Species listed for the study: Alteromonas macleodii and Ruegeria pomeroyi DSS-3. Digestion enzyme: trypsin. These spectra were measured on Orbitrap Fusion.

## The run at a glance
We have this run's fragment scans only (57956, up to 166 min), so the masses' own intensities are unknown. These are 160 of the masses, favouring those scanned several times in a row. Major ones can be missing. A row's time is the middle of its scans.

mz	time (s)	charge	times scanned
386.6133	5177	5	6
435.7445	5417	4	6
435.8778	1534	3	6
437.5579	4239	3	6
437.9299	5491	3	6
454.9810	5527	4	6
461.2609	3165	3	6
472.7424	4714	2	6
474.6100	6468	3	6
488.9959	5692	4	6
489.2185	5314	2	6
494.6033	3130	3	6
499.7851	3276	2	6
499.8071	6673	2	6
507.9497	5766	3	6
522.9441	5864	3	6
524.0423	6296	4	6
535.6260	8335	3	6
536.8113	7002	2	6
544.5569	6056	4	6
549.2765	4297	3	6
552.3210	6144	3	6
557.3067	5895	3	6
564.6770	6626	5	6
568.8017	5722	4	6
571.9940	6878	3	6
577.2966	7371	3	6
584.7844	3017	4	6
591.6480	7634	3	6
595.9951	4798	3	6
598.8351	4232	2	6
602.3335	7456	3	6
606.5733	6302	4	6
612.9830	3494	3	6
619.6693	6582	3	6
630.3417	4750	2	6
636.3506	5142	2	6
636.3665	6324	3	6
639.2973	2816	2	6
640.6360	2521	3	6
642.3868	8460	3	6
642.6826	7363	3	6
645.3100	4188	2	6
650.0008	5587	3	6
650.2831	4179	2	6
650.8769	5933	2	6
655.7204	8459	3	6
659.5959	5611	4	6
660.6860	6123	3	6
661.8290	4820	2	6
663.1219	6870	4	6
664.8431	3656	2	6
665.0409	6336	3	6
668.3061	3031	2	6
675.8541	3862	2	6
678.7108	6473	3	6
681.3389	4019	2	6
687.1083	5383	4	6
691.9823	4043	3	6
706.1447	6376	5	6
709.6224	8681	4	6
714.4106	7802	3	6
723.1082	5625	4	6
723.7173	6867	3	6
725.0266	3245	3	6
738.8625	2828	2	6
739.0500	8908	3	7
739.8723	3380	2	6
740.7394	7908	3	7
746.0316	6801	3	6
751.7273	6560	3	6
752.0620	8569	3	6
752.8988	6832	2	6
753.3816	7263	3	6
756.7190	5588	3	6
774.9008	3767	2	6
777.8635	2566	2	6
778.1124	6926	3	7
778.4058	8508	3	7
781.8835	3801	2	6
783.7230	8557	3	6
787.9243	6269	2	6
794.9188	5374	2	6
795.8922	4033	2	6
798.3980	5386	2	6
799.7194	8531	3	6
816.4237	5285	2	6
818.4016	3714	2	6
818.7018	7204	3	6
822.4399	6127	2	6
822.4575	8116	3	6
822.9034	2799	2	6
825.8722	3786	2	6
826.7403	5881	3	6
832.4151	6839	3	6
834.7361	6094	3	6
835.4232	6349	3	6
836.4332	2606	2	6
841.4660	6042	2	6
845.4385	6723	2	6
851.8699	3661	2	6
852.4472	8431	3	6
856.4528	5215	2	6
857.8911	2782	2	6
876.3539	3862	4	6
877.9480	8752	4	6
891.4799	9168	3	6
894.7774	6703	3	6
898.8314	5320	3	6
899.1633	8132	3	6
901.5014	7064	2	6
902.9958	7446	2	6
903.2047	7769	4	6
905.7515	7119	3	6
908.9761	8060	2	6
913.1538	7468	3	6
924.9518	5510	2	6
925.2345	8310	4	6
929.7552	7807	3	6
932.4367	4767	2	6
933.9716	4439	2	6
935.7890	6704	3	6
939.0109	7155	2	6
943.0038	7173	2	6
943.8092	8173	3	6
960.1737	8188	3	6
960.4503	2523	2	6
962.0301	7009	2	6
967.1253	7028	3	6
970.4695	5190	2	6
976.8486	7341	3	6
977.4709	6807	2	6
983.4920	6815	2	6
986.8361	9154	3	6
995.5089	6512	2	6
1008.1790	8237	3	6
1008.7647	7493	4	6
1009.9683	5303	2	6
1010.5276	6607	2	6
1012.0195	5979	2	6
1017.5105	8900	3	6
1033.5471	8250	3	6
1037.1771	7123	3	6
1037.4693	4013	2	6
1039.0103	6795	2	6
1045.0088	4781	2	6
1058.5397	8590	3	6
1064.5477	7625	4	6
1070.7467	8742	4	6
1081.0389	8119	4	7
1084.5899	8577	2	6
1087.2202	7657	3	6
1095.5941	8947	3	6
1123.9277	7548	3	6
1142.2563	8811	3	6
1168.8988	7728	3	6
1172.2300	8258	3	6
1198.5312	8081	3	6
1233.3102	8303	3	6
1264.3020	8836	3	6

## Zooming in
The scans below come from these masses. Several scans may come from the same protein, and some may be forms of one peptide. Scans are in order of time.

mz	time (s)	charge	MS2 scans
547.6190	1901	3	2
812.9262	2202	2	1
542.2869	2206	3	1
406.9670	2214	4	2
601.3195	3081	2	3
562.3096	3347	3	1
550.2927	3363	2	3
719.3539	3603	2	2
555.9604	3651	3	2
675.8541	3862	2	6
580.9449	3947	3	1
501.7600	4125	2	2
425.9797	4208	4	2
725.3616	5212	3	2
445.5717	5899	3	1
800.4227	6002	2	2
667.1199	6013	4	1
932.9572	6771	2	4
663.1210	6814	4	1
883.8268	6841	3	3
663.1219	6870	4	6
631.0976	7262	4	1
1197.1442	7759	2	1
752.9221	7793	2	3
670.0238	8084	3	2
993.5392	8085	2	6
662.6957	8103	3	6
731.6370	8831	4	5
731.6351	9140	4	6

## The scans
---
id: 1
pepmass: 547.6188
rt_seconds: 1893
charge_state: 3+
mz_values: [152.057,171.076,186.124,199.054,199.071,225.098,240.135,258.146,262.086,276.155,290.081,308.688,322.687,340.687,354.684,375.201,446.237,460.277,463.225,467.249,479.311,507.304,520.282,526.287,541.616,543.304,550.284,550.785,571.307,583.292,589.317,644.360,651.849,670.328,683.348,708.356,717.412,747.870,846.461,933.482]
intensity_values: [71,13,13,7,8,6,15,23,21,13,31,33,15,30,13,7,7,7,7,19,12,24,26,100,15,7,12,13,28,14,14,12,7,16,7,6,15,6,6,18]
Labelled peaks: [(276.155, "y2 +EK"), (460.277, "y4 +LA"), (589.317, "y5 +E"), (717.412, "y6 +K"), (846.461, "y7 +E"), (933.482, "y8 +S"), (467.249, "y8 2+"), (571.307, "b5"), (708.356, "b6 +H"), (354.684, "b6 2+"), (683.348, "b12 2+"), (747.870, "b13 2+ +E"), (258.146, "y2-H2O"), (507.304, "b5-CH4SO"), (644.360, "b6-CH4SO"), (543.304, "a5"), (526.287, "parent-CH4SO 3+"), (541.616, "parent-H2O 3+")]
Top hit: GM(+15.99)RPIHSEKELAEK
ID confidence: confident

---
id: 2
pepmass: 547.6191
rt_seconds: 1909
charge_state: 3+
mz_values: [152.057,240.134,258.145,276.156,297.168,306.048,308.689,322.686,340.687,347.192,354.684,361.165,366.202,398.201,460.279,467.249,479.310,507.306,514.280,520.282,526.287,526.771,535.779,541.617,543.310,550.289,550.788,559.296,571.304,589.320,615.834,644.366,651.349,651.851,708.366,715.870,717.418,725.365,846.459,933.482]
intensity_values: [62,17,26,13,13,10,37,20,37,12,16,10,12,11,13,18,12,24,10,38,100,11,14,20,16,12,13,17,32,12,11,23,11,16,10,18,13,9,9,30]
Same precursor as scan 1 and at about the same time. Recurring here: scan 1's b6 2+, y2, y4, y5, y6, y7, y8 and y8 2+.
Labelled peaks: [(276.156, "y2 +EK"), (347.192, "y3 +A"), (460.279, "y4 +L"), (589.320, "y5 +E"), (717.418, "y6 +K"), (846.459, "y7 +E"), (933.482, "y8 +S"), (467.249, "y8 2+"), (535.779, "y9 2+ +H"), (361.165, "b3 +GM(+15.99)R"), (571.304, "b5 +PI"), (708.366, "b6 +H"), (354.684, "b6 2+"), (398.201, "b7 2+ +S"), (526.771, "b9 2+ +EK"), (258.145, "y2-H2O"), (297.168, "b3-CH4SO"), (507.306, "b5-CH4SO"), (644.366, "b6-CH4SO"), (543.310, "a5"), (526.287, "parent-CH4SO 3+"), (541.617, "parent-H2O 3+"), (514.280, "int. M(+15.99)RPI")]
Top hit: GM(+15.99)RPIHSEKELAEK
ID confidence: confident

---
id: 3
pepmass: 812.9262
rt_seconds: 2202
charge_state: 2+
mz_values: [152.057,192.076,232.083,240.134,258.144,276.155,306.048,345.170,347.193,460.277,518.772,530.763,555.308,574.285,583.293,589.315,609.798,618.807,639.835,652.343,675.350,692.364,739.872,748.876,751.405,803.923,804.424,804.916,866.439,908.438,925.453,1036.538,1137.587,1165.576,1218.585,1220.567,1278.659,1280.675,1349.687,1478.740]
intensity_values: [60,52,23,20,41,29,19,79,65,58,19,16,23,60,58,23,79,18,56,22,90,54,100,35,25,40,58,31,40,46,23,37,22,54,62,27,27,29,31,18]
Against scan 1, the neutral mass is about 16.00 Da lighter. Recurring here: that scan's y2, y4 and y5. Shifted by that mass, divided by the ion's charge: scan 1's b5 to 555.308, b6 to 692.364, b12 2+ to 675.350, b13 2+ to 739.872.
Labelled peaks: [(276.155, "y2 +EK"), (347.193, "y3 +A"), (460.277, "y4 +L"), (589.315, "y5 +E"), (1280.675, "y11"), (345.170, "b3 +GMR"), (555.308, "b5 +PI"), (692.364, "b6 +H"), (908.438, "b8 +SE"), (1036.538, "b9 +K"), (518.772, "b9 2+"), (1165.576, "b10 +E"), (583.293, "b10 2+"), (1278.659, "b11 +L"), (639.835, "b11 2+"), (1349.687, "b12 +A"), (675.350, "b12 2+"), (1478.740, "b13 +E"), (739.872, "b13 2+"), (258.144, "y2-H2O"), (574.285, "b10-H2O 2+"), (1137.587, "a10"), (803.923, "parent-H2O 2+"), (804.424, "parent-H2O 2+ M+1")]
Top hit: GMRPIHSEKELAEK
ID confidence: confident

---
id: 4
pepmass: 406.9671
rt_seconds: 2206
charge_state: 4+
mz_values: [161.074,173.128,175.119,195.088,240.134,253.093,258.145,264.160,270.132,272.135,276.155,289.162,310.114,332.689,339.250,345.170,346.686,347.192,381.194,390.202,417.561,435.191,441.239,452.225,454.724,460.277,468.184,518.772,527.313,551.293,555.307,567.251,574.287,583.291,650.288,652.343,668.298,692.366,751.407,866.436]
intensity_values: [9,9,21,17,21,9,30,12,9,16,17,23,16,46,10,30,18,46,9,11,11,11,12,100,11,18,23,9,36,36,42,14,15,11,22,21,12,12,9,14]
Same neutral mass as scan 3, at another charge and at about the same time. The peaks in common include that scan's b3, b5, b6, b9 2+, b10 2+, y2, y3 and y4.
Labelled peaks: [(276.155, "y2 +EK"), (347.192, "y3 +A"), (460.277, "y4 +L"), (345.170, "b3 +GMR"), (555.307, "b5 +PI"), (692.366, "b6 +H"), (346.686, "b6 2+"), (390.202, "b7 2+ +S"), (454.724, "b8 2+ +E"), (518.772, "b9 2+ +K"), (583.291, "b10 2+ +E"), (258.145, "y2-H2O"), (381.194, "b7-H2O 2+"), (574.287, "b10-H2O 2+"), (161.074, "a2"), (527.313, "a5")]
Top hit: GMRPIHSEKELAEK
ID confidence: confident
Likely also present: SAGHDVTVYNR/3 at m/z 406.87, with y1 175.119, y2 289.162, y3 452.225, b5 468.184, y4 551.293, b6 567.251, y5 652.343, b7 668.298, y6 751.407, y7 866.436

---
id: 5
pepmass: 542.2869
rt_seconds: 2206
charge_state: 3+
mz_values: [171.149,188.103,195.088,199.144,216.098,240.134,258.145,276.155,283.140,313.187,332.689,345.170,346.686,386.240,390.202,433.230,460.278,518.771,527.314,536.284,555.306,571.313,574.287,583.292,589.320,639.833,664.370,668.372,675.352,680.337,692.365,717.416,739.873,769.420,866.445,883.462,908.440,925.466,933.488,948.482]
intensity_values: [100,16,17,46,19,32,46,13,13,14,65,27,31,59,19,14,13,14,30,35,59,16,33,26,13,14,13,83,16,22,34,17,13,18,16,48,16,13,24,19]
The same neutral mass as scan 4, at another charge and at about the same time. The peaks in common include that scan's b5, b6, b6 2+, b7 2+, b9 2+, b10 2+, y2 and y4.
Labelled peaks: [(276.155, "y2 +EK"), (460.278, "y4 +LA"), (589.320, "y5 +E"), (717.416, "y6 +K"), (933.488, "y8 +SE"), (345.170, "b3 +GMR"), (555.306, "b5 +PI"), (692.365, "b6 +H"), (346.686, "b6 2+"), (390.202, "b7 2+ +S"), (908.440, "b8 +E"), (518.771, "b9 2+ +K"), (583.292, "b10 2+ +E"), (639.833, "b11 2+ +L"), (675.352, "b12 2+ +A"), (739.873, "b13 2+ +E"), (258.145, "y2-H2O"), (571.313, "y5-H2O"), (574.287, "b10-H2O 2+"), (527.314, "a5"), (664.370, "a6"), (536.284, "parent-H2O 3+")]
Top hit: GMRPIHSEKELAEK
ID confidence: confident
Likely also present: VVNTPNAPAAK/2 at m/z 541.30, with b2 199.144, b3 313.187, y4 386.240, y7 668.372, y8 769.420, y9 883.462

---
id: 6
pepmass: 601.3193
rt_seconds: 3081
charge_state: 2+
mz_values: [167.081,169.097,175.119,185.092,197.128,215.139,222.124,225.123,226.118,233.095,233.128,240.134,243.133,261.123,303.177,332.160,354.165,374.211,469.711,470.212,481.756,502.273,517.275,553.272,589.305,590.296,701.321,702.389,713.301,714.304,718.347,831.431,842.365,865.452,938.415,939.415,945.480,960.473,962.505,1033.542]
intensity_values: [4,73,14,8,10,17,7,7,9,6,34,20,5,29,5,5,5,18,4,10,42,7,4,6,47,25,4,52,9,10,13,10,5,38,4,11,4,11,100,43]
Labelled peaks: [(175.119, "y1 +R"), (303.177, "y2 +Q"), (374.211, "y3 +A"), (502.273, "y4 +Q"), (589.305, "y5 +S"), (702.389, "y6 +L"), (865.452, "y7 +Y"), (962.505, "y8 +P"), (481.756, "y8 2+"), (1033.542, "y9 +A"), (517.275, "y9 2+"), (169.097, "b2 +AP"), (240.134, "b3 +A"), (945.480, "y8-NH3"), (222.124, "b3-H2O"), (233.128, "int. PY-CO"), (261.123, "int. PY"), (332.160, "int. APY")]
Top hit: APAPYLSQAQR
ID confidence: confident

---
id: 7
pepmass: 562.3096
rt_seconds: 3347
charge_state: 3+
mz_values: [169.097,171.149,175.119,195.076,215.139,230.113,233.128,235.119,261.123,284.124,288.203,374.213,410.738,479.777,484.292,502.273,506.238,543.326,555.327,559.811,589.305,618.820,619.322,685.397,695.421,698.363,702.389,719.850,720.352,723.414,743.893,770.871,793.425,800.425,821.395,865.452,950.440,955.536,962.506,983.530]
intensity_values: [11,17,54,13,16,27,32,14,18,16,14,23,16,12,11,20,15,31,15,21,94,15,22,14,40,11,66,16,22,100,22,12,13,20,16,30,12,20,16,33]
Relative to scan 6, the neutral mass is about 483.28 Da heavier. Recurring here: that scan's y1, y3, y4, y5, y6, y7 and y8. Shifted by that mass: scan 6's b3 to 723.414 (b7 here).
Labelled peaks: [(175.119, "y1 +R"), (374.213, "y3 +AQ"), (502.273, "y4 +Q"), (589.305, "y5 +S"), (702.389, "y6 +L"), (865.452, "y7 +Y"), (962.506, "y8 +P"), (743.893, "y13 2+"), (793.425, "y14 2+ +V"), (484.292, "b4"), (555.327, "b5 +A"), (723.414, "b7 +PA"), (410.738, "b8 2+ +P"), (983.530, "b9 +Y"), (171.149, "a2"), (695.421, "a7"), (955.536, "a9"), (169.097, "int. AP"), (233.128, "int. PY-CO"), (261.123, "int. PY")]
Top hit: VVERAPAPYLSQAQR
ID confidence: confident

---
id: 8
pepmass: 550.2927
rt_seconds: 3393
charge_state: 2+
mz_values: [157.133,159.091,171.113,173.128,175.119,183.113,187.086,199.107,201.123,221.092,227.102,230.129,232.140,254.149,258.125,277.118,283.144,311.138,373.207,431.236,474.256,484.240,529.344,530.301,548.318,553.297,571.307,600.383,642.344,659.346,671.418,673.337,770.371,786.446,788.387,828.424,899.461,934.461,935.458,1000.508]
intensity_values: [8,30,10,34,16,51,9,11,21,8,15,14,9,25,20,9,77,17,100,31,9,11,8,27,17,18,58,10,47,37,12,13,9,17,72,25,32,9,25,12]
Labelled peaks: [(373.207, "y3 +PEK"), (474.256, "y4 +T"), (571.307, "y5 +P"), (642.344, "y6 +A"), (828.424, "y7 +W"), (899.461, "y8 +A"), (1000.508, "y9 +T"), (201.123, "b2 +VT"), (553.297, "y5-H2O"), (183.113, "b2-H2O"), (254.149, "b3-H2O"), (935.458, "b9-H2O"), (173.128, "a2"), (171.113, "int. PT-CO"), (199.107, "int. PT"), (227.102, "int. PE"), (230.129, "int. AW-CO"), (258.125, "int. AW"), (159.091, "imm. W")]
Top hit: VTAWAPTPEK
ID confidence: confident
Likely also present: YFEEVAQGR/2 at m/z 549.76, with y1 175.119, y2 232.140, b2 311.138, y4 431.236, y5 530.301, y6 659.346, y7 788.387

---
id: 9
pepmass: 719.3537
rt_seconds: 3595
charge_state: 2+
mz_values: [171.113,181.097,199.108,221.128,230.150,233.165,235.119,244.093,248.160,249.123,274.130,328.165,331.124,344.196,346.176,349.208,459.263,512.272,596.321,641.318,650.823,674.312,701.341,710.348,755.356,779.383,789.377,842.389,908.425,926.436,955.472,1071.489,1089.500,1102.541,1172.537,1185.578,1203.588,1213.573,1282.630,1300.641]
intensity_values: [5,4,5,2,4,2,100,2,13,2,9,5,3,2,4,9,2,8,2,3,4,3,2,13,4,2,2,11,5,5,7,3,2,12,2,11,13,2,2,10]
Labelled peaks: [(248.160, "y2 +TK"), (349.208, "y3 +T"), (512.272, "y4 +Y"), (641.318, "y5 +E"), (755.356, "y6 +N"), (842.389, "y7 +S"), (955.472, "y8 +L"), (1102.541, "y9 +F"), (1203.588, "y10 +T"), (1300.641, "y11 +P"), (650.823, "y11 2+"), (235.119, "b2 +HP"), (596.321, "b5 +TFL"), (926.436, "b8 +SNE"), (1089.500, "b9 +Y"), (230.150, "y2-H2O"), (1185.578, "y10-H2O"), (1282.630, "y11-H2O"), (779.383, "b7-H2O"), (908.425, "b8-H2O"), (1071.489, "b9-H2O"), (1172.537, "b10-H2O"), (710.348, "parent-H2O 2+"), (171.113, "int. PT-CO"), (181.097, "int. PT-H2O"), (199.108, "int. PT"), (221.128, "int. TF-CO"), (244.093, "int. NE"), (249.123, "int. TF"), (328.165, "int. PTF-H2O"), (331.124, "int. SNE"), (346.176, "int. PTF"), (459.263, "int. PTFL")]
Top hit: HPTFLSNEYTTK
ID confidence: confident

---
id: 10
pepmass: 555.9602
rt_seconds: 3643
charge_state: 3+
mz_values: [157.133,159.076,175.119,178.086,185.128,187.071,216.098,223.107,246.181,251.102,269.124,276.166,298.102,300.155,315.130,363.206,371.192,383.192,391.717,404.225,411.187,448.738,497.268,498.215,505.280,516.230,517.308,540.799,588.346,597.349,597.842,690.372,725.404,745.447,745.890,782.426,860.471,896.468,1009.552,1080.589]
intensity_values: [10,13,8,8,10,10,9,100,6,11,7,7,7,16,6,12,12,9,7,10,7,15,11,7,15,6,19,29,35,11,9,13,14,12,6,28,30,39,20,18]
Labelled peaks: [(175.119, "y1 +R"), (276.166, "y2 +T"), (404.225, "y3 +Q"), (517.308, "y4 +L"), (588.346, "y5 +A"), (725.404, "y6 +H"), (363.206, "y6 2+"), (782.426, "y7 +G"), (391.717, "y7 2+"), (896.468, "y8 +N"), (448.738, "y8 2+"), (1009.552, "y9 +L"), (505.280, "y9 2+"), (1080.589, "y10 +A"), (540.799, "y10 2+"), (690.372, "y13 2+ +GEI"), (159.076, "b2 +AS"), (745.890, "y14-NH3 2+"), (269.124, "b3-H2O"), (157.133, "int. IA-CO"), (185.128, "int. IA"), (187.071, "int. GE"), (216.098, "int. SQ"), (300.155, "int. GEI"), (315.130, "int. QGE"), (371.192, "int. GEIA")]
Top hit: ASQGEIALNGHALQTR
ID confidence: confident

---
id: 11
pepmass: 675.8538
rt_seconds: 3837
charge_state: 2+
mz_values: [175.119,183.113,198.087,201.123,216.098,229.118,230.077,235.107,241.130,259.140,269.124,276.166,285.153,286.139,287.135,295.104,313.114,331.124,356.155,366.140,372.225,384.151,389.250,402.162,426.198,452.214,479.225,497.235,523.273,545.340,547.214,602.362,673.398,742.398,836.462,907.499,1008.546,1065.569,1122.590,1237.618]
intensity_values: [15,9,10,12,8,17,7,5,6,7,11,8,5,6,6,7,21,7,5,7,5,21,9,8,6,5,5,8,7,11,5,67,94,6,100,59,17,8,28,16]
Labelled peaks: [(175.119, "y1 +R"), (276.166, "y2 +T"), (389.250, "y3 +I"), (545.340, "y5 +GV"), (602.362, "y6 +G"), (673.398, "y7 +A"), (836.462, "y8 +Y"), (907.499, "y9 +A"), (1008.546, "y10 +T"), (1065.569, "y11 +G"), (1122.590, "y12 +G"), (1237.618, "y13 +D"), (229.118, "b2 +LD"), (286.139, "b3 +G"), (259.140, "y2-NH3"), (372.225, "y3-NH3"), (426.198, "b5-H2O"), (497.235, "b6-H2O"), (201.123, "a2"), (198.087, "int. GGT-H2O"), (216.098, "int. GGT"), (230.077, "int. DGG"), (235.107, "int. AY"), (285.153, "int. AGGV"), (287.135, "int. GGTA"), (331.124, "int. DGGT")]
Top hit: LDGGTAYAGGVITR
ID confidence: confident

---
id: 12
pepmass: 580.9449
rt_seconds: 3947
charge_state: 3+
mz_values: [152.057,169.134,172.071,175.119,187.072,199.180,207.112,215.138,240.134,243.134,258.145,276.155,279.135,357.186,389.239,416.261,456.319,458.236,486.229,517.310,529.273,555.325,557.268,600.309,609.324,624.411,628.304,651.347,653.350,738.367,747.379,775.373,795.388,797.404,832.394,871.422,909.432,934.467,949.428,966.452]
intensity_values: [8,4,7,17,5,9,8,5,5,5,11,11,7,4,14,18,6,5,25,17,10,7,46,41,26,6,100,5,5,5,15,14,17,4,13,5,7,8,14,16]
Labelled peaks: [(276.155, "y2 +EK"), (389.239, "y3 +L"), (609.324, "y5 +GY"), (738.367, "y6 +E"), (795.388, "y7 +G"), (909.432, "y8 +N"), (966.452, "y9 +G"), (357.186, "b3 +REA"), (486.229, "b4 +E"), (557.268, "b5 +A"), (279.135, "b5 2+"), (628.304, "b6 +A"), (775.373, "b7 +F"), (832.394, "b8 +G"), (258.145, "y2-H2O"), (949.428, "y9-NH3"), (458.236, "a4"), (529.273, "a5"), (600.309, "a6"), (747.379, "a7"), (172.071, "int. GN"), (187.072, "int. GE"), (215.138, "int. LE-CO"), (243.134, "int. LE")]
Top hit: REAEAAFGNGEGYLEK
ID confidence: confident

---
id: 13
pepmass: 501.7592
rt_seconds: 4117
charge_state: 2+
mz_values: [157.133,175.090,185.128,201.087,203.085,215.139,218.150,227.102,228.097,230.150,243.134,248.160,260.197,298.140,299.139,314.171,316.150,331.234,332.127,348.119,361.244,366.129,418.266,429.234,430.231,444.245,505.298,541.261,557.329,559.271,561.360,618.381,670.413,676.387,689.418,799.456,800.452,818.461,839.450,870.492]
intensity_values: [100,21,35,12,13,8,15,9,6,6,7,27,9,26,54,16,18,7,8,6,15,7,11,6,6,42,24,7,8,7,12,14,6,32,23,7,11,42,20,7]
Labelled peaks: [(248.160, "y2 +TK"), (361.244, "y3 +L"), (561.360, "y5 +SL"), (676.387, "y6 +D"), (839.450, "y7 +Y"), (230.150, "y2-H2O"), (299.139, "a2"), (298.140, "int. DSL-H2O"), (316.150, "int. DSL"), (348.119, "int. YDS-H2O"), (366.129, "int. YDS"), (429.234, "int. DSLL")]
Top hit: YYDSLLTK
ID confidence: confident
Likely also present: AIEALSSAIK/2 at m/z 501.79, with b2 185.128, y2 260.197, b3 314.171, y3 331.234, y4 418.266, y5 505.298, y6 618.381, y7 689.418, y8 818.461

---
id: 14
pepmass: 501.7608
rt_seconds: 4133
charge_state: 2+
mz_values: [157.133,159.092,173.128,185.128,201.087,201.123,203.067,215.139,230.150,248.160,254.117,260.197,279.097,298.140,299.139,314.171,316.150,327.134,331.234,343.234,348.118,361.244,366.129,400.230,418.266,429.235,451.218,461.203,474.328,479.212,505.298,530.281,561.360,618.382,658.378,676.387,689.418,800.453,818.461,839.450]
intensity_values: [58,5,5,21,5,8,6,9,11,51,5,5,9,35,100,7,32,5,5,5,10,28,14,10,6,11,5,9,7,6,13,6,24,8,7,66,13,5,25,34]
The same precursor as scan 13 and at about the same time. Recurring here: scan 13's y2, y3, y5, y6 and y7.
Labelled peaks: [(248.160, "y2 +TK"), (361.244, "y3 +L"), (474.328, "y4 +L"), (561.360, "y5 +S"), (676.387, "y6 +D"), (839.450, "y7 +Y"), (327.134, "b2 +YY"), (230.150, "y2-H2O"), (343.234, "y3-H2O"), (658.378, "y6-H2O"), (299.139, "a2"), (173.128, "int. SL-CO"), (201.123, "int. SL"), (203.067, "int. DS"), (215.139, "int. LT"), (279.097, "int. YD"), (298.140, "int. DSL-H2O"), (316.150, "int. DSL"), (348.118, "int. YDS-H2O"), (366.129, "int. YDS"), (429.235, "int. DSLL"), (479.212, "int. YDSL")]
Top hit: YYDSLLTK
ID confidence: confident
Likely also present: AIEALSSAIK/2 at m/z 501.79, with b2 185.128, y2 260.197, b3 314.171, y3 331.234, y4 418.266, y5 505.298, y6 618.382, y7 689.418, y8 818.461

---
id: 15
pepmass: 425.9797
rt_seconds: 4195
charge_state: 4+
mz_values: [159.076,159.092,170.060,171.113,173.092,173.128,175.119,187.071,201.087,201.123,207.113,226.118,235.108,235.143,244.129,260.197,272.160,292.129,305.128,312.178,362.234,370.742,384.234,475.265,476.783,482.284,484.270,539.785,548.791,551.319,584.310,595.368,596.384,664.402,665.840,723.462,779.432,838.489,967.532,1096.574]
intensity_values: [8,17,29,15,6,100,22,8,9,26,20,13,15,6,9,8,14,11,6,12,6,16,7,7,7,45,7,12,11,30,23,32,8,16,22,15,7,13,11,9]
Labelled peaks: [(175.119, "y1 +R"), (312.178, "y2 +H"), (482.284, "y4 +GL"), (595.368, "y5 +L"), (723.462, "y6 +K"), (362.234, "y6 2+"), (838.489, "y7 +D"), (967.532, "y8 +E"), (484.270, "y8 2+"), (1096.574, "y9 +E"), (548.791, "y9 2+"), (584.310, "y10 2+ +A"), (665.840, "y11 2+ +Y"), (201.123, "b2 +TV"), (272.160, "b3 +A"), (475.265, "y8-H2O 2+"), (539.785, "y9-H2O 2+"), (173.128, "a2"), (171.113, "int. VA"), (173.092, "int. AE-CO"), (201.087, "int. AE"), (207.113, "int. YA-CO"), (235.108, "int. YA"), (244.129, "int. DK")]
Top hit: TVAVYAEEDKLGLHR
ID confidence: confident

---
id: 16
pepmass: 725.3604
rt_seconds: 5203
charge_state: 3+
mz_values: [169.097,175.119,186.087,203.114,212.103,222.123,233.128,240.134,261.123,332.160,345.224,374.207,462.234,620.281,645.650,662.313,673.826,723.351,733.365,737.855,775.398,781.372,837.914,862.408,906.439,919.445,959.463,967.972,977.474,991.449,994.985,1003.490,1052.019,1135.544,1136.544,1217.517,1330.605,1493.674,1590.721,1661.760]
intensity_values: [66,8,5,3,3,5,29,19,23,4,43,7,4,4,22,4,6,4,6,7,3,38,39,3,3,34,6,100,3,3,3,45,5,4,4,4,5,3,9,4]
Relative to scan 6, the neutral mass is about 972.44 Da heavier. Recurring here: that scan's b2, b3 and y1. Moved by the same mass, divided by the ion's charge: that scan's y8 2+ to 967.972 (y16 2+ here), y9 2+ to 1003.490 (y17 2+ here).
Labelled peaks: [(175.119, "y1 +R"), (345.224, "y3 +LG"), (620.281, "y5 +C(+57.02)D"), (733.365, "y6 +L"), (862.408, "y7 +E"), (991.449, "y8 +E"), (673.826, "y11 2+ +AQR"), (737.855, "y12 2+ +Q"), (781.372, "y13 2+ +S"), (837.914, "y14 2+ +L"), (919.445, "y15 2+ +Y"), (967.972, "y16 2+ +P"), (645.650, "y16 3+"), (1003.490, "y17 2+ +A"), (1052.019, "y18 2+ +P"), (169.097, "b2 +AP"), (240.134, "b3 +A"), (959.463, "y16-NH3 2+"), (994.985, "y17-NH3 2+"), (222.123, "b3-H2O"), (233.128, "int. PY-CO"), (261.123, "int. PY"), (332.160, "int. APY"), (374.207, "int. PYL")]
Top hit: APAPYLSQAQREELC(+57.02)DLGR
ID confidence: confident

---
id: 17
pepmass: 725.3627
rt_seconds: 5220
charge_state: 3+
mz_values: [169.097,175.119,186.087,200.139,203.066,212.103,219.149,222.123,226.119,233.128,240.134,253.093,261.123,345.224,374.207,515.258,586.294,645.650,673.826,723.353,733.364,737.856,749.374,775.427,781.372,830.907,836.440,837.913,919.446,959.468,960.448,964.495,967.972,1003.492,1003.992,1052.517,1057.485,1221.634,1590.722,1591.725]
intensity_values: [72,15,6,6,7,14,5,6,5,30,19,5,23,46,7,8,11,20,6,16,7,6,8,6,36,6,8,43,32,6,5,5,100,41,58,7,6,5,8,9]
Same precursor as scan 16 and at about the same time. Recurring here: scan 16's y11 2+, y12 2+, y13 2+, y14 2+, y15 2+, y16 2+, y16 3+ and y17 2+.
Labelled peaks: [(175.119, "y1 +R"), (345.224, "y3 +LG"), (733.364, "y6 +LC(+57.02)D"), (673.826, "y11 2+"), (737.856, "y12 2+ +Q"), (781.372, "y13 2+ +S"), (837.913, "y14 2+ +L"), (919.446, "y15 2+ +Y"), (967.972, "y16 2+ +P"), (645.650, "y16 3+"), (1003.492, "y17 2+ +A"), (169.097, "b2 +AP"), (240.134, "b3 +A"), (959.468, "y16-NH3 2+"), (222.123, "b3-H2O"), (233.128, "int. PY-CO"), (261.123, "int. PY"), (374.207, "int. PYL"), (1003.992, "y17 2+ M+1")]
Top hit: APAPYLSQAQREELC(+57.02)DLGR
ID confidence: confident

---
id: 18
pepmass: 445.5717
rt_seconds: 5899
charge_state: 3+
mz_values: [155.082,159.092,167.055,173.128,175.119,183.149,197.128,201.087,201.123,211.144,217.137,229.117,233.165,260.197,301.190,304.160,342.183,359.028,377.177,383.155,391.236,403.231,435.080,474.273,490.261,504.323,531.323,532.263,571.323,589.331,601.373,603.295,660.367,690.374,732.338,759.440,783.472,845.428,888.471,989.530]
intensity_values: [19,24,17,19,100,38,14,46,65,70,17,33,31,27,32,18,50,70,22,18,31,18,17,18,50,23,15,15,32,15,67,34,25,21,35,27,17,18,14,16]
Labelled peaks: [(260.197, "y2 +LK"), (391.236, "y3 +M"), (504.323, "y4 +L"), (601.373, "y5 +P"), (301.190, "y5 2+"), (201.087, "b2 +EA"), (383.155, "b4-H2O")]
Top hit: EAAEIGYPLMLK
ID confidence: probable
Likely also present: FLDLLEAHYGR/3 at m/z 445.23, with y1 175.119, y4 532.263, y5 603.295, y6 732.338, y7 845.428

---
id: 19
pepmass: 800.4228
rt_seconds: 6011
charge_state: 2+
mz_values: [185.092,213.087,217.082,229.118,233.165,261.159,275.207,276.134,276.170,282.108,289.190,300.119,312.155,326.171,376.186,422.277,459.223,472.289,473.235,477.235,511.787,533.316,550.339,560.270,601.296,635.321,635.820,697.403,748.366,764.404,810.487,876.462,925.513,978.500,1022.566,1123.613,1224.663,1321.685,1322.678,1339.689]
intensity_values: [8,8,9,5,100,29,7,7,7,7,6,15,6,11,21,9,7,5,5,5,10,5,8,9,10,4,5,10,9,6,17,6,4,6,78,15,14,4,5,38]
Labelled peaks: [(275.207, "y2 +KK"), (422.277, "y3 +F"), (550.339, "y4 +Q"), (697.403, "y5 +F"), (810.487, "y6 +L"), (925.513, "y7 +D"), (1022.566, "y8 +P"), (511.787, "y8 2+"), (1123.613, "y9 +T"), (1224.663, "y10 +T"), (1339.689, "y11 +D"), (261.159, "b2 +FI"), (376.186, "b3 +D"), (477.235, "b4 +T"), (1321.685, "y11-H2O"), (459.223, "b4-H2O"), (560.270, "b5-H2O"), (233.165, "a2"), (185.092, "int. PD-CO"), (213.087, "int. PD"), (217.082, "int. DT"), (229.118, "int. ID"), (276.134, "int. FQ"), (276.170, "int. FK"), (326.171, "int. PDL"), (473.235, "int. PDLF"), (601.296, "int. PDLFQ"), (748.366, "int. PDLFQF"), (1322.678, "y11-H2O M+1")]
Top hit: FIDTTPDLFQFKK
ID confidence: confident

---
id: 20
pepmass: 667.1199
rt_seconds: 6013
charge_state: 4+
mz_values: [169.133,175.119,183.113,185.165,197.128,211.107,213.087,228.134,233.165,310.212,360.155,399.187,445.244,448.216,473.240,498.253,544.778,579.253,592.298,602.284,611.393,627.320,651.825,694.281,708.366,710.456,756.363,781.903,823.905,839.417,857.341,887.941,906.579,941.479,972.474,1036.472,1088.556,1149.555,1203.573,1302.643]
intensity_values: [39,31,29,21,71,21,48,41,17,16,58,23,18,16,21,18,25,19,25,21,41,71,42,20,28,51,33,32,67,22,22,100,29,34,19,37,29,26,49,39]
Labelled peaks: [(1036.472, "y9"), (1149.555, "y10 +L"), (823.905, "y15 2+"), (611.393, "b7"), (710.456, "b8 +V"), (906.579, "b10 +PV"), (972.474, "y9-CH4SO"), (233.165, "b5-H2O 2+")]
Top hit: KVAIAAGVPVIPATEVLGDDM(+15.99)DAIRK
ID confidence: possible
Likely also present: INPDFIVDFGKEPNGPSR/3 at m/z 668.00, with y1 175.119, b2 228.134, y6 627.320, y7 756.363, y9 941.479, y11 1203.573, y12 1302.643

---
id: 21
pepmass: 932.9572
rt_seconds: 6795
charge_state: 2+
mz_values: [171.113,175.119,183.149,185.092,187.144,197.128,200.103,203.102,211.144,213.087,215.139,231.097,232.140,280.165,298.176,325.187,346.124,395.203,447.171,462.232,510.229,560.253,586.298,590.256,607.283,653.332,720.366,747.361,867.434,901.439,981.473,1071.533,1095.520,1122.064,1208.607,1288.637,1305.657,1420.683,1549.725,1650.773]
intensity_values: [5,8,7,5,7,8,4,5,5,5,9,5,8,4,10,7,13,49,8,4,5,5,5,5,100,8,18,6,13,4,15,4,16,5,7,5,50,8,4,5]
Labelled peaks: [(175.119, "y1 +R"), (232.140, "y2 +G"), (395.203, "y3 +Y"), (510.229, "y4 +D"), (607.283, "y5 +P"), (720.366, "y6 +I"), (867.434, "y7 +F"), (981.473, "y8 +N"), (1095.520, "y9 +N"), (1208.607, "y10 +L"), (1305.657, "y11 +P"), (653.332, "y11 2+"), (1420.683, "y12 +D"), (1549.725, "y13 +E"), (1650.773, "y14 +T"), (215.139, "b2 +IT"), (560.253, "b5 +TED"), (590.256, "y5-NH3"), (1288.637, "y11-NH3"), (197.128, "b2-H2O"), (298.176, "b3-H2O"), (187.144, "a2"), (183.149, "int. PL-CO"), (185.092, "int. DP-CO"), (203.102, "int. TT"), (211.144, "int. PL"), (213.087, "int. DP"), (231.097, "int. TE"), (325.187, "int. PLN"), (346.124, "int. TED"), (447.171, "int. TTED"), (586.298, "int. PLNNF")]
Top hit: ITTEDPLNNFIPDYGR
ID confidence: confident

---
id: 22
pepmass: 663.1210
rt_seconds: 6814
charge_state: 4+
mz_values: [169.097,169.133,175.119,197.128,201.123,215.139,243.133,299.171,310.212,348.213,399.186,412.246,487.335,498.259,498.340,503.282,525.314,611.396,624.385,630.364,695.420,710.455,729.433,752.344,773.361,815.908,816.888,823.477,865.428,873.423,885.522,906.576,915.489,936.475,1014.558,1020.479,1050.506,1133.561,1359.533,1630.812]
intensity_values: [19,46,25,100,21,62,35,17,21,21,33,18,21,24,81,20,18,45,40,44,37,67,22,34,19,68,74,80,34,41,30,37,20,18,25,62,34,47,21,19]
Labelled peaks: [(487.335, "y4"), (1020.479, "y9"), (1133.561, "y10 +L"), (1630.812, "y15"), (815.908, "y15 2+"), (710.455, "b8"), (906.576, "b10 +PV"), (299.171, "int. AAGV"), (310.212, "int. PVI"), (399.186, "int. PATE"), (498.259, "int. PATEV")]
Top hit: KVAIAAGVPVIPATEVLGDDMDAIRK
ID confidence: probable

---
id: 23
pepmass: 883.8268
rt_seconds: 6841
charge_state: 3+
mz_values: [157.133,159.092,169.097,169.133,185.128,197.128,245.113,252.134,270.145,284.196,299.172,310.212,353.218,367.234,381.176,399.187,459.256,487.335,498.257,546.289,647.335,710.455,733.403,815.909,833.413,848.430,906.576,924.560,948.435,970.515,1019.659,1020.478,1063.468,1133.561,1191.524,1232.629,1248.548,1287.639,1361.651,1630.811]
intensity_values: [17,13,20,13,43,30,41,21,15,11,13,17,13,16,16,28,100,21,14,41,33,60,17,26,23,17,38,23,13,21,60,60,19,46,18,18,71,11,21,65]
The same neutral mass as scan 22, at another charge and at about the same time. Recurring here: that scan's b8, b10, y4, y9, y10, y15 and y15 2+.
Labelled peaks: [(487.335, "y4"), (733.403, "y6 +MD"), (848.430, "y7 +D"), (1020.478, "y9 +GD"), (1133.561, "y10 +L"), (1232.629, "y11 +V"), (1630.811, "y15"), (815.909, "y15 2+"), (970.515, "y18 2+ +PVI"), (710.455, "b8"), (906.576, "b10 +PV"), (1019.659, "b11 +I"), (169.097, "int. PA"), (169.133, "int. VP-CO"), (197.128, "int. VP"), (252.134, "int. PAT-H2O"), (270.145, "int. PAT"), (299.172, "int. AAGV"), (310.212, "int. PVI"), (353.218, "int. GVPV"), (399.187, "int. PATE"), (498.257, "int. PATEV")]
Top hit: KVAIAAGVPVIPATEVLGDDMDAIRK
ID confidence: probable
Likely also present: IAVSLAEGTQMNAIGGADDWTSPGGTK/3 at m/z 883.09, with b2 185.128, b3 284.196, y5 459.256, y6 546.289, y7 647.335, y8 833.413, y9 948.435, y10 1063.468, y12 1191.524, y13 1248.548

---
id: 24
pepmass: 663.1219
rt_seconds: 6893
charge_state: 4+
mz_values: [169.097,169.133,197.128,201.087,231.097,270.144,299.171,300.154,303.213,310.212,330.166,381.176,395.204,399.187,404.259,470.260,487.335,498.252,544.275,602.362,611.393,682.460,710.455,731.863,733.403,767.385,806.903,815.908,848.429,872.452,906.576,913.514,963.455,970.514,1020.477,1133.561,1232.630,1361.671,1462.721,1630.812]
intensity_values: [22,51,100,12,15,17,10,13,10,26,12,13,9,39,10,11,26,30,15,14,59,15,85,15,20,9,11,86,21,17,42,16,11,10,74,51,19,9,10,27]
Same neutral mass as scan 23, at another charge. Recurring here: scan 23's y6, y7, y9, y10, y11, y15, y15 2+ and y18 2+.
Labelled peaks: [(303.213, "y2 +RK"), (487.335, "y4 +AI"), (602.362, "y5 +D"), (733.403, "y6 +M"), (848.429, "y7 +D"), (963.455, "y8 +D"), (1020.477, "y9 +G"), (1133.561, "y10 +L"), (1232.630, "y11 +V"), (1361.671, "y12 +E"), (1462.721, "y13 +T"), (731.863, "y13 2+"), (767.385, "y14 2+ +A"), (1630.812, "y15 +P"), (815.908, "y15 2+"), (544.275, "y15 3+"), (872.452, "y16 2+ +I"), (970.514, "y18 2+ +PV"), (611.393, "b7"), (710.455, "b8 +V"), (404.259, "b9 2+ +P"), (906.576, "b10 +V"), (806.903, "y15-H2O 2+"), (682.460, "a8"), (169.097, "int. PA"), (169.133, "int. VP-CO"), (197.128, "int. VP"), (231.097, "int. TE"), (270.144, "int. PAT"), (299.171, "int. AAGV"), (300.154, "int. DAI"), (310.212, "int. PVI"), (330.166, "int. TEV"), (399.187, "int. PATE"), (498.252, "int. PATEV")]
Top hit: KVAIAAGVPVIPATEVLGDDMDAIRK
ID confidence: confident

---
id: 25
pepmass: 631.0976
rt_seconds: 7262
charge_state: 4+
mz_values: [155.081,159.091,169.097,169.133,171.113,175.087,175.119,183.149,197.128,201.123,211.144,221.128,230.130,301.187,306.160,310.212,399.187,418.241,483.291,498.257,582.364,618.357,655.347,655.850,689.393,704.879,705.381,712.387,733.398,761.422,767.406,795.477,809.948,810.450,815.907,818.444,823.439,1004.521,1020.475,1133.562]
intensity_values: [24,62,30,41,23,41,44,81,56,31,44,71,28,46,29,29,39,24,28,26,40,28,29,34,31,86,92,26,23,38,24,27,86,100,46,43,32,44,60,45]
Relative to scan 22, this peptide measures about 128.09 Da lighter. Recurring here: that scan's y9, y10 and y15 2+. Moved by the same mass: that scan's b8 to 582.364 (b7 here).
Labelled peaks: [(733.398, "y6"), (1020.475, "y9 +GDD"), (1133.562, "y10 +L"), (815.907, "y15 2+"), (171.113, "b2 +VA"), (483.291, "b6"), (582.364, "b7 +V")]
Top hit: VAIAAGVPVIPATEVLGDDMDAIRK
ID confidence: probable

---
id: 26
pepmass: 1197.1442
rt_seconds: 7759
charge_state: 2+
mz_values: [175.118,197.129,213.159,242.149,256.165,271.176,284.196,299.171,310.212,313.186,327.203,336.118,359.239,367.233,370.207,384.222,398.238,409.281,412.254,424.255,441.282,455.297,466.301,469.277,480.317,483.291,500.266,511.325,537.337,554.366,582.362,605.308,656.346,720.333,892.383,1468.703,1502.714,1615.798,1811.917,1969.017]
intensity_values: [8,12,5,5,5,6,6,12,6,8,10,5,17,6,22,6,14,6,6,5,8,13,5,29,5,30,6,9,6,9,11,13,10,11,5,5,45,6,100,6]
Compared with scan 25, this peptide measures about 128.09 Da lighter. Recurring here: scan 25's b6 and b7. Moved by the same mass: scan 25's y6 to 605.308 (y5 here), y9 to 892.383 (y8 here).
Labelled peaks: [(175.118, "y1 +R"), (359.239, "y3 +AI"), (605.308, "y5 +MD"), (720.333, "y6 +D"), (892.383, "y8 +GD"), (1502.714, "y14"), (1615.798, "y15 +I"), (1811.917, "y17 +PV"), (284.196, "b3 +VAI"), (483.291, "b6 +AAG"), (582.362, "b7 +V"), (271.176, "y2-NH3"), (455.297, "a6"), (554.366, "a7"), (197.129, "int. VP"), (213.159, "int. VI"), (256.165, "int. AIA"), (299.171, "int. AAGV"), (310.212, "int. PVI"), (313.186, "int. IAAG"), (327.203, "int. AIAA"), (409.281, "int. VPVI")]
Top hit: VAIAAGVPVIPATEVLGDDMDAIR
ID confidence: probable

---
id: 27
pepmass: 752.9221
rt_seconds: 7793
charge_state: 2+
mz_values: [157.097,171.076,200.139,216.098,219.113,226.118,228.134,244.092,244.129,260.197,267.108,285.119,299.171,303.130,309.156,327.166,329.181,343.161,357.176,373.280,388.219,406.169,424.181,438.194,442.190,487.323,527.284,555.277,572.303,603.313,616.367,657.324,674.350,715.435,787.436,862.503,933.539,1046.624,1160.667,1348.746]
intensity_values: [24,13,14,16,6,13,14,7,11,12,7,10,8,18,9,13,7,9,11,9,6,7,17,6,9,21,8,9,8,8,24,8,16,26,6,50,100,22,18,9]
Labelled peaks: [(260.197, "y2 +LK"), (373.280, "y3 +L"), (487.323, "y4 +N"), (616.367, "y5 +E"), (715.435, "y6 +V"), (862.503, "y7 +F"), (933.539, "y8 +A"), (1046.624, "y9 +I"), (1160.667, "y10 +N"), (1348.746, "y12 +ST"), (157.097, "b2 +GV"), (244.129, "b3 +S"), (572.303, "b6 +TNI"), (226.118, "b3-H2O"), (327.166, "b4-H2O"), (442.190, "b5-NH3"), (555.277, "b6-NH3"), (200.139, "int. NI-CO"), (216.098, "int. TN"), (219.113, "int. AF"), (228.134, "int. NI"), (244.092, "int. EN"), (285.119, "int. STN-H2O"), (299.171, "int. NIA"), (303.130, "int. STN"), (329.181, "int. TNI"), (343.161, "int. VEN"), (357.176, "int. ENL")]
Top hit: GVSTNIAFVENLLK
ID confidence: confident

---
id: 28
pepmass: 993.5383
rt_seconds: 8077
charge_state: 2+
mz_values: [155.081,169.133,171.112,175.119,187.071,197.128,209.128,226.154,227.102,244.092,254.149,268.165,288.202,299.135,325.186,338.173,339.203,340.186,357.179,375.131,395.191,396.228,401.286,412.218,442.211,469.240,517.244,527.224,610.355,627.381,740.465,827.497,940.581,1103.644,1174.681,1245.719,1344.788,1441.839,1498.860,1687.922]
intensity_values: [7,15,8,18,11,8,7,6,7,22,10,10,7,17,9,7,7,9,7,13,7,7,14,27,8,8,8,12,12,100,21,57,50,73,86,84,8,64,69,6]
Labelled peaks: [(175.119, "y1 +R"), (288.202, "y2 +I"), (401.286, "y3 +I"), (627.381, "y5 +PE"), (740.465, "y6 +I"), (827.497, "y7 +S"), (940.581, "y8 +L"), (1103.644, "y9 +Y"), (1174.681, "y10 +A"), (1245.719, "y11 +A"), (1344.788, "y12 +V"), (1441.839, "y13 +P"), (1498.860, "y14 +G"), (171.112, "b2 +IG"), (357.179, "b4 +EG"), (610.355, "y5-NH3"), (527.224, "b6-H2O"), (155.081, "int. GP"), (169.133, "int. PV-CO"), (187.071, "int. GE"), (197.128, "int. PV"), (227.102, "int. PE"), (244.092, "int. GEG"), (254.149, "int. GPV"), (268.165, "int. PVA"), (325.186, "int. GPVA"), (339.203, "int. PVAA"), (340.186, "int. IPE"), (375.131, "int. GEGM")]
Top hit: IGEGMGPVAAYLSIPEIIR
ID confidence: confident

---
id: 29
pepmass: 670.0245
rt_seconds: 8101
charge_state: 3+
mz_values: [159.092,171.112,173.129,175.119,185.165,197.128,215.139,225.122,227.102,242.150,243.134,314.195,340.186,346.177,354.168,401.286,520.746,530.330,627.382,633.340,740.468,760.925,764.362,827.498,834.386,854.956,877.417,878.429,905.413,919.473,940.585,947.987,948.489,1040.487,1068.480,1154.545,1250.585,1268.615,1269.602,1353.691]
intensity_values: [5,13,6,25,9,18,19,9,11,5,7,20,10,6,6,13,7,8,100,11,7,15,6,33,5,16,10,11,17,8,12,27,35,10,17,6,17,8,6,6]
Labelled peaks: none
Top hit: unknown

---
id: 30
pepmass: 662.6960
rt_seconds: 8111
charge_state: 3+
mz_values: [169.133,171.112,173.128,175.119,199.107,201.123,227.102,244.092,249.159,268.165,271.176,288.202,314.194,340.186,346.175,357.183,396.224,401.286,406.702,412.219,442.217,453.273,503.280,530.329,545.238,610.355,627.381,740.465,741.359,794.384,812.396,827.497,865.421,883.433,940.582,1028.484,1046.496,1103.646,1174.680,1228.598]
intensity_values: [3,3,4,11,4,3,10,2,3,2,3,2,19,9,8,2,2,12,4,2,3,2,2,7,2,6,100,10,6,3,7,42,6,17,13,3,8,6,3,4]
Same neutral mass as scan 28, in a different charge state. Shared peaks include scan 28's y2, y3, y5, y6, y7, y8, y9 and y10.
Labelled peaks: [(175.119, "y1 +R"), (288.202, "y2 +I"), (401.286, "y3 +I"), (530.329, "y4 +E"), (627.381, "y5 +P"), (314.194, "y5 2+"), (740.465, "y6 +I"), (827.497, "y7 +S"), (940.582, "y8 +L"), (1103.646, "y9 +Y"), (1174.680, "y10 +A"), (171.112, "b2 +IG"), (545.238, "b6"), (741.359, "b8 +PV"), (812.396, "b9 +A"), (883.433, "b10 +A"), (1046.496, "b11 +Y"), (271.176, "y2-NH3"), (610.355, "y5-NH3"), (794.384, "b9-H2O"), (865.421, "b10-H2O"), (1028.484, "b11-H2O"), (1228.598, "b13-H2O"), (173.128, "int. LS-CO"), (199.107, "int. PE-CO"), (201.123, "int. LS"), (227.102, "int. PE"), (244.092, "int. GEG"), (268.165, "int. PVA"), (340.186, "int. IPE"), (453.273, "int. IPEI")]
Top hit: IGEGMGPVAAYLSIPEIIR
ID confidence: confident

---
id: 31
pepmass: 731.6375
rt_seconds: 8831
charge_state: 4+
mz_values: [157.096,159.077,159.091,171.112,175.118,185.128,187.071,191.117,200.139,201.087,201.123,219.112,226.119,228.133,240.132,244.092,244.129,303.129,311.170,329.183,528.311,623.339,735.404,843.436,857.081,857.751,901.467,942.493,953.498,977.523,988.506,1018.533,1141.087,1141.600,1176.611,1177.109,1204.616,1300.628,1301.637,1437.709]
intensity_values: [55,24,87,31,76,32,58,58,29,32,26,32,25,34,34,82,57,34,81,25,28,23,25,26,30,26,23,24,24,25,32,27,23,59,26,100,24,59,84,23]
Labelled peaks: [(1300.628, "y11"), (1437.709, "y12 +H"), (953.498, "y16 2+"), (1141.087, "y19 2+ +FVE"), (1176.611, "y20 2+ +A"), (157.096, "b2 +GV"), (244.129, "b3 +S"), (1018.533, "b10"), (226.119, "b3-H2O"), (735.404, "b14-NH3 2+"), (303.129, "int. STN"), (311.170, "int. TNI-H2O"), (329.183, "int. TNI"), (1301.637, "y11 M+1")]
Top hit: GVSTNIAFVENLLKHPTFLSNEYTTK
ID confidence: probable

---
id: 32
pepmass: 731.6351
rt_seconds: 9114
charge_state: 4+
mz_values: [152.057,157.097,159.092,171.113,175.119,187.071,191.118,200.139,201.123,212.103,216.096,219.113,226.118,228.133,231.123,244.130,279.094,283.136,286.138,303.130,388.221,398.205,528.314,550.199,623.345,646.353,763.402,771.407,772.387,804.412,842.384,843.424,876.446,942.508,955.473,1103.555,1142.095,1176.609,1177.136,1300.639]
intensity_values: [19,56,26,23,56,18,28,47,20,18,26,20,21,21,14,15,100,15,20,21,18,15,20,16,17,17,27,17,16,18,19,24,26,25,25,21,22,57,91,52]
The same precursor as scan 31, but 5 min later. Recurring here: scan 31's b2, b3, y11 and y20 2+.
Labelled peaks: [(842.384, "y7"), (955.473, "y8 +L"), (1300.639, "y11 +PTF"), (1176.609, "y20 2+"), (157.097, "b2 +GV"), (244.130, "b3 +S"), (1142.095, "b21 2+"), (226.118, "b3-H2O"), (772.387, "b8-H2O"), (303.130, "int. STN")]
Top hit: GVSTNIAFVENLLKHPTFLSNEYTTK
ID confidence: probable

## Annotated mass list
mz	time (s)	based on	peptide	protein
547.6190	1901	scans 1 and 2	GM(+15.99)RPIHSEKELAEK	pyc
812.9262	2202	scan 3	GMRPIHSEKELAEK	pyc
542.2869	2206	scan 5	GMRPIHSEKELAEK	pyc
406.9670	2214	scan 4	GMRPIHSEKELAEK	pyc
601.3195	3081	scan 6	APAPYLSQAQR	pyc
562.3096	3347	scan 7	VVERAPAPYLSQAQR	pyc
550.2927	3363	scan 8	VTAWAPTPEK	pyc
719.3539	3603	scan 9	HPTFLSNEYTTK	pyc
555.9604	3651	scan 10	ASQGEIALNGHALQTR	pyc
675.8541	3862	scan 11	LDGGTAYAGGVITR	pyc
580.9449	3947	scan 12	REAEAAFGNGEGYLEK	pyc
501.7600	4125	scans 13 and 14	YYDSLLTK	pyc
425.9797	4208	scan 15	TVAVYAEEDKLGLHR	pyc
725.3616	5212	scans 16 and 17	APAPYLSQAQREELC(+57.02)DLGR	pyc
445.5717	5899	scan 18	EAAEIGYPLMLK	pyc
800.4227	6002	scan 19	FIDTTPDLFQFKK	pyc
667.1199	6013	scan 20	KVAIAAGVPVIPATEVLGDDM(+15.99)DAIRK (uncertain)	pyc, if the peptide is right
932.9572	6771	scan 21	ITTEDPLNNFIPDYGR	pyc
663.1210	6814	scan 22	KVAIAAGVPVIPATEVLGDDMDAIRK	pyc
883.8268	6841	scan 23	KVAIAAGVPVIPATEVLGDDMDAIRK	pyc
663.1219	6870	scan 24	KVAIAAGVPVIPATEVLGDDMDAIRK	pyc
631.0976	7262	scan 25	VAIAAGVPVIPATEVLGDDMDAIRK	pyc
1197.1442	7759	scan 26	VAIAAGVPVIPATEVLGDDMDAIR	pyc
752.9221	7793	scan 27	GVSTNIAFVENLLK	pyc
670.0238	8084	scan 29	no label	-
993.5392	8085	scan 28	IGEGMGPVAAYLSIPEIIR	pyc
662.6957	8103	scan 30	IGEGMGPVAAYLSIPEIIR	pyc
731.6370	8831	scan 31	GVSTNIAFVENLLKHPTFLSNEYTTK	pyc
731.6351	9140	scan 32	GVSTNIAFVENLLKHPTFLSNEYTTK	pyc

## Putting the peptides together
- Scans 1, 2, 3, 4, 5, 6, 7, 8, 9, 10, 11, 12, 13, 14, 15, 16, 17, 18, 19, 21, 22, 23, 24, 25, 26, 27, 28, 30, 31 and 32: 20 peptides of Pyruvate carboxylase (pyc, Q5LU87). These scans cover residues 30-44, 53-71, 124-161, 170-183, 189-204, 241-263, 332-363, 377-408 and 424-462 of its 1145 residues. Scan 20 may belong here too.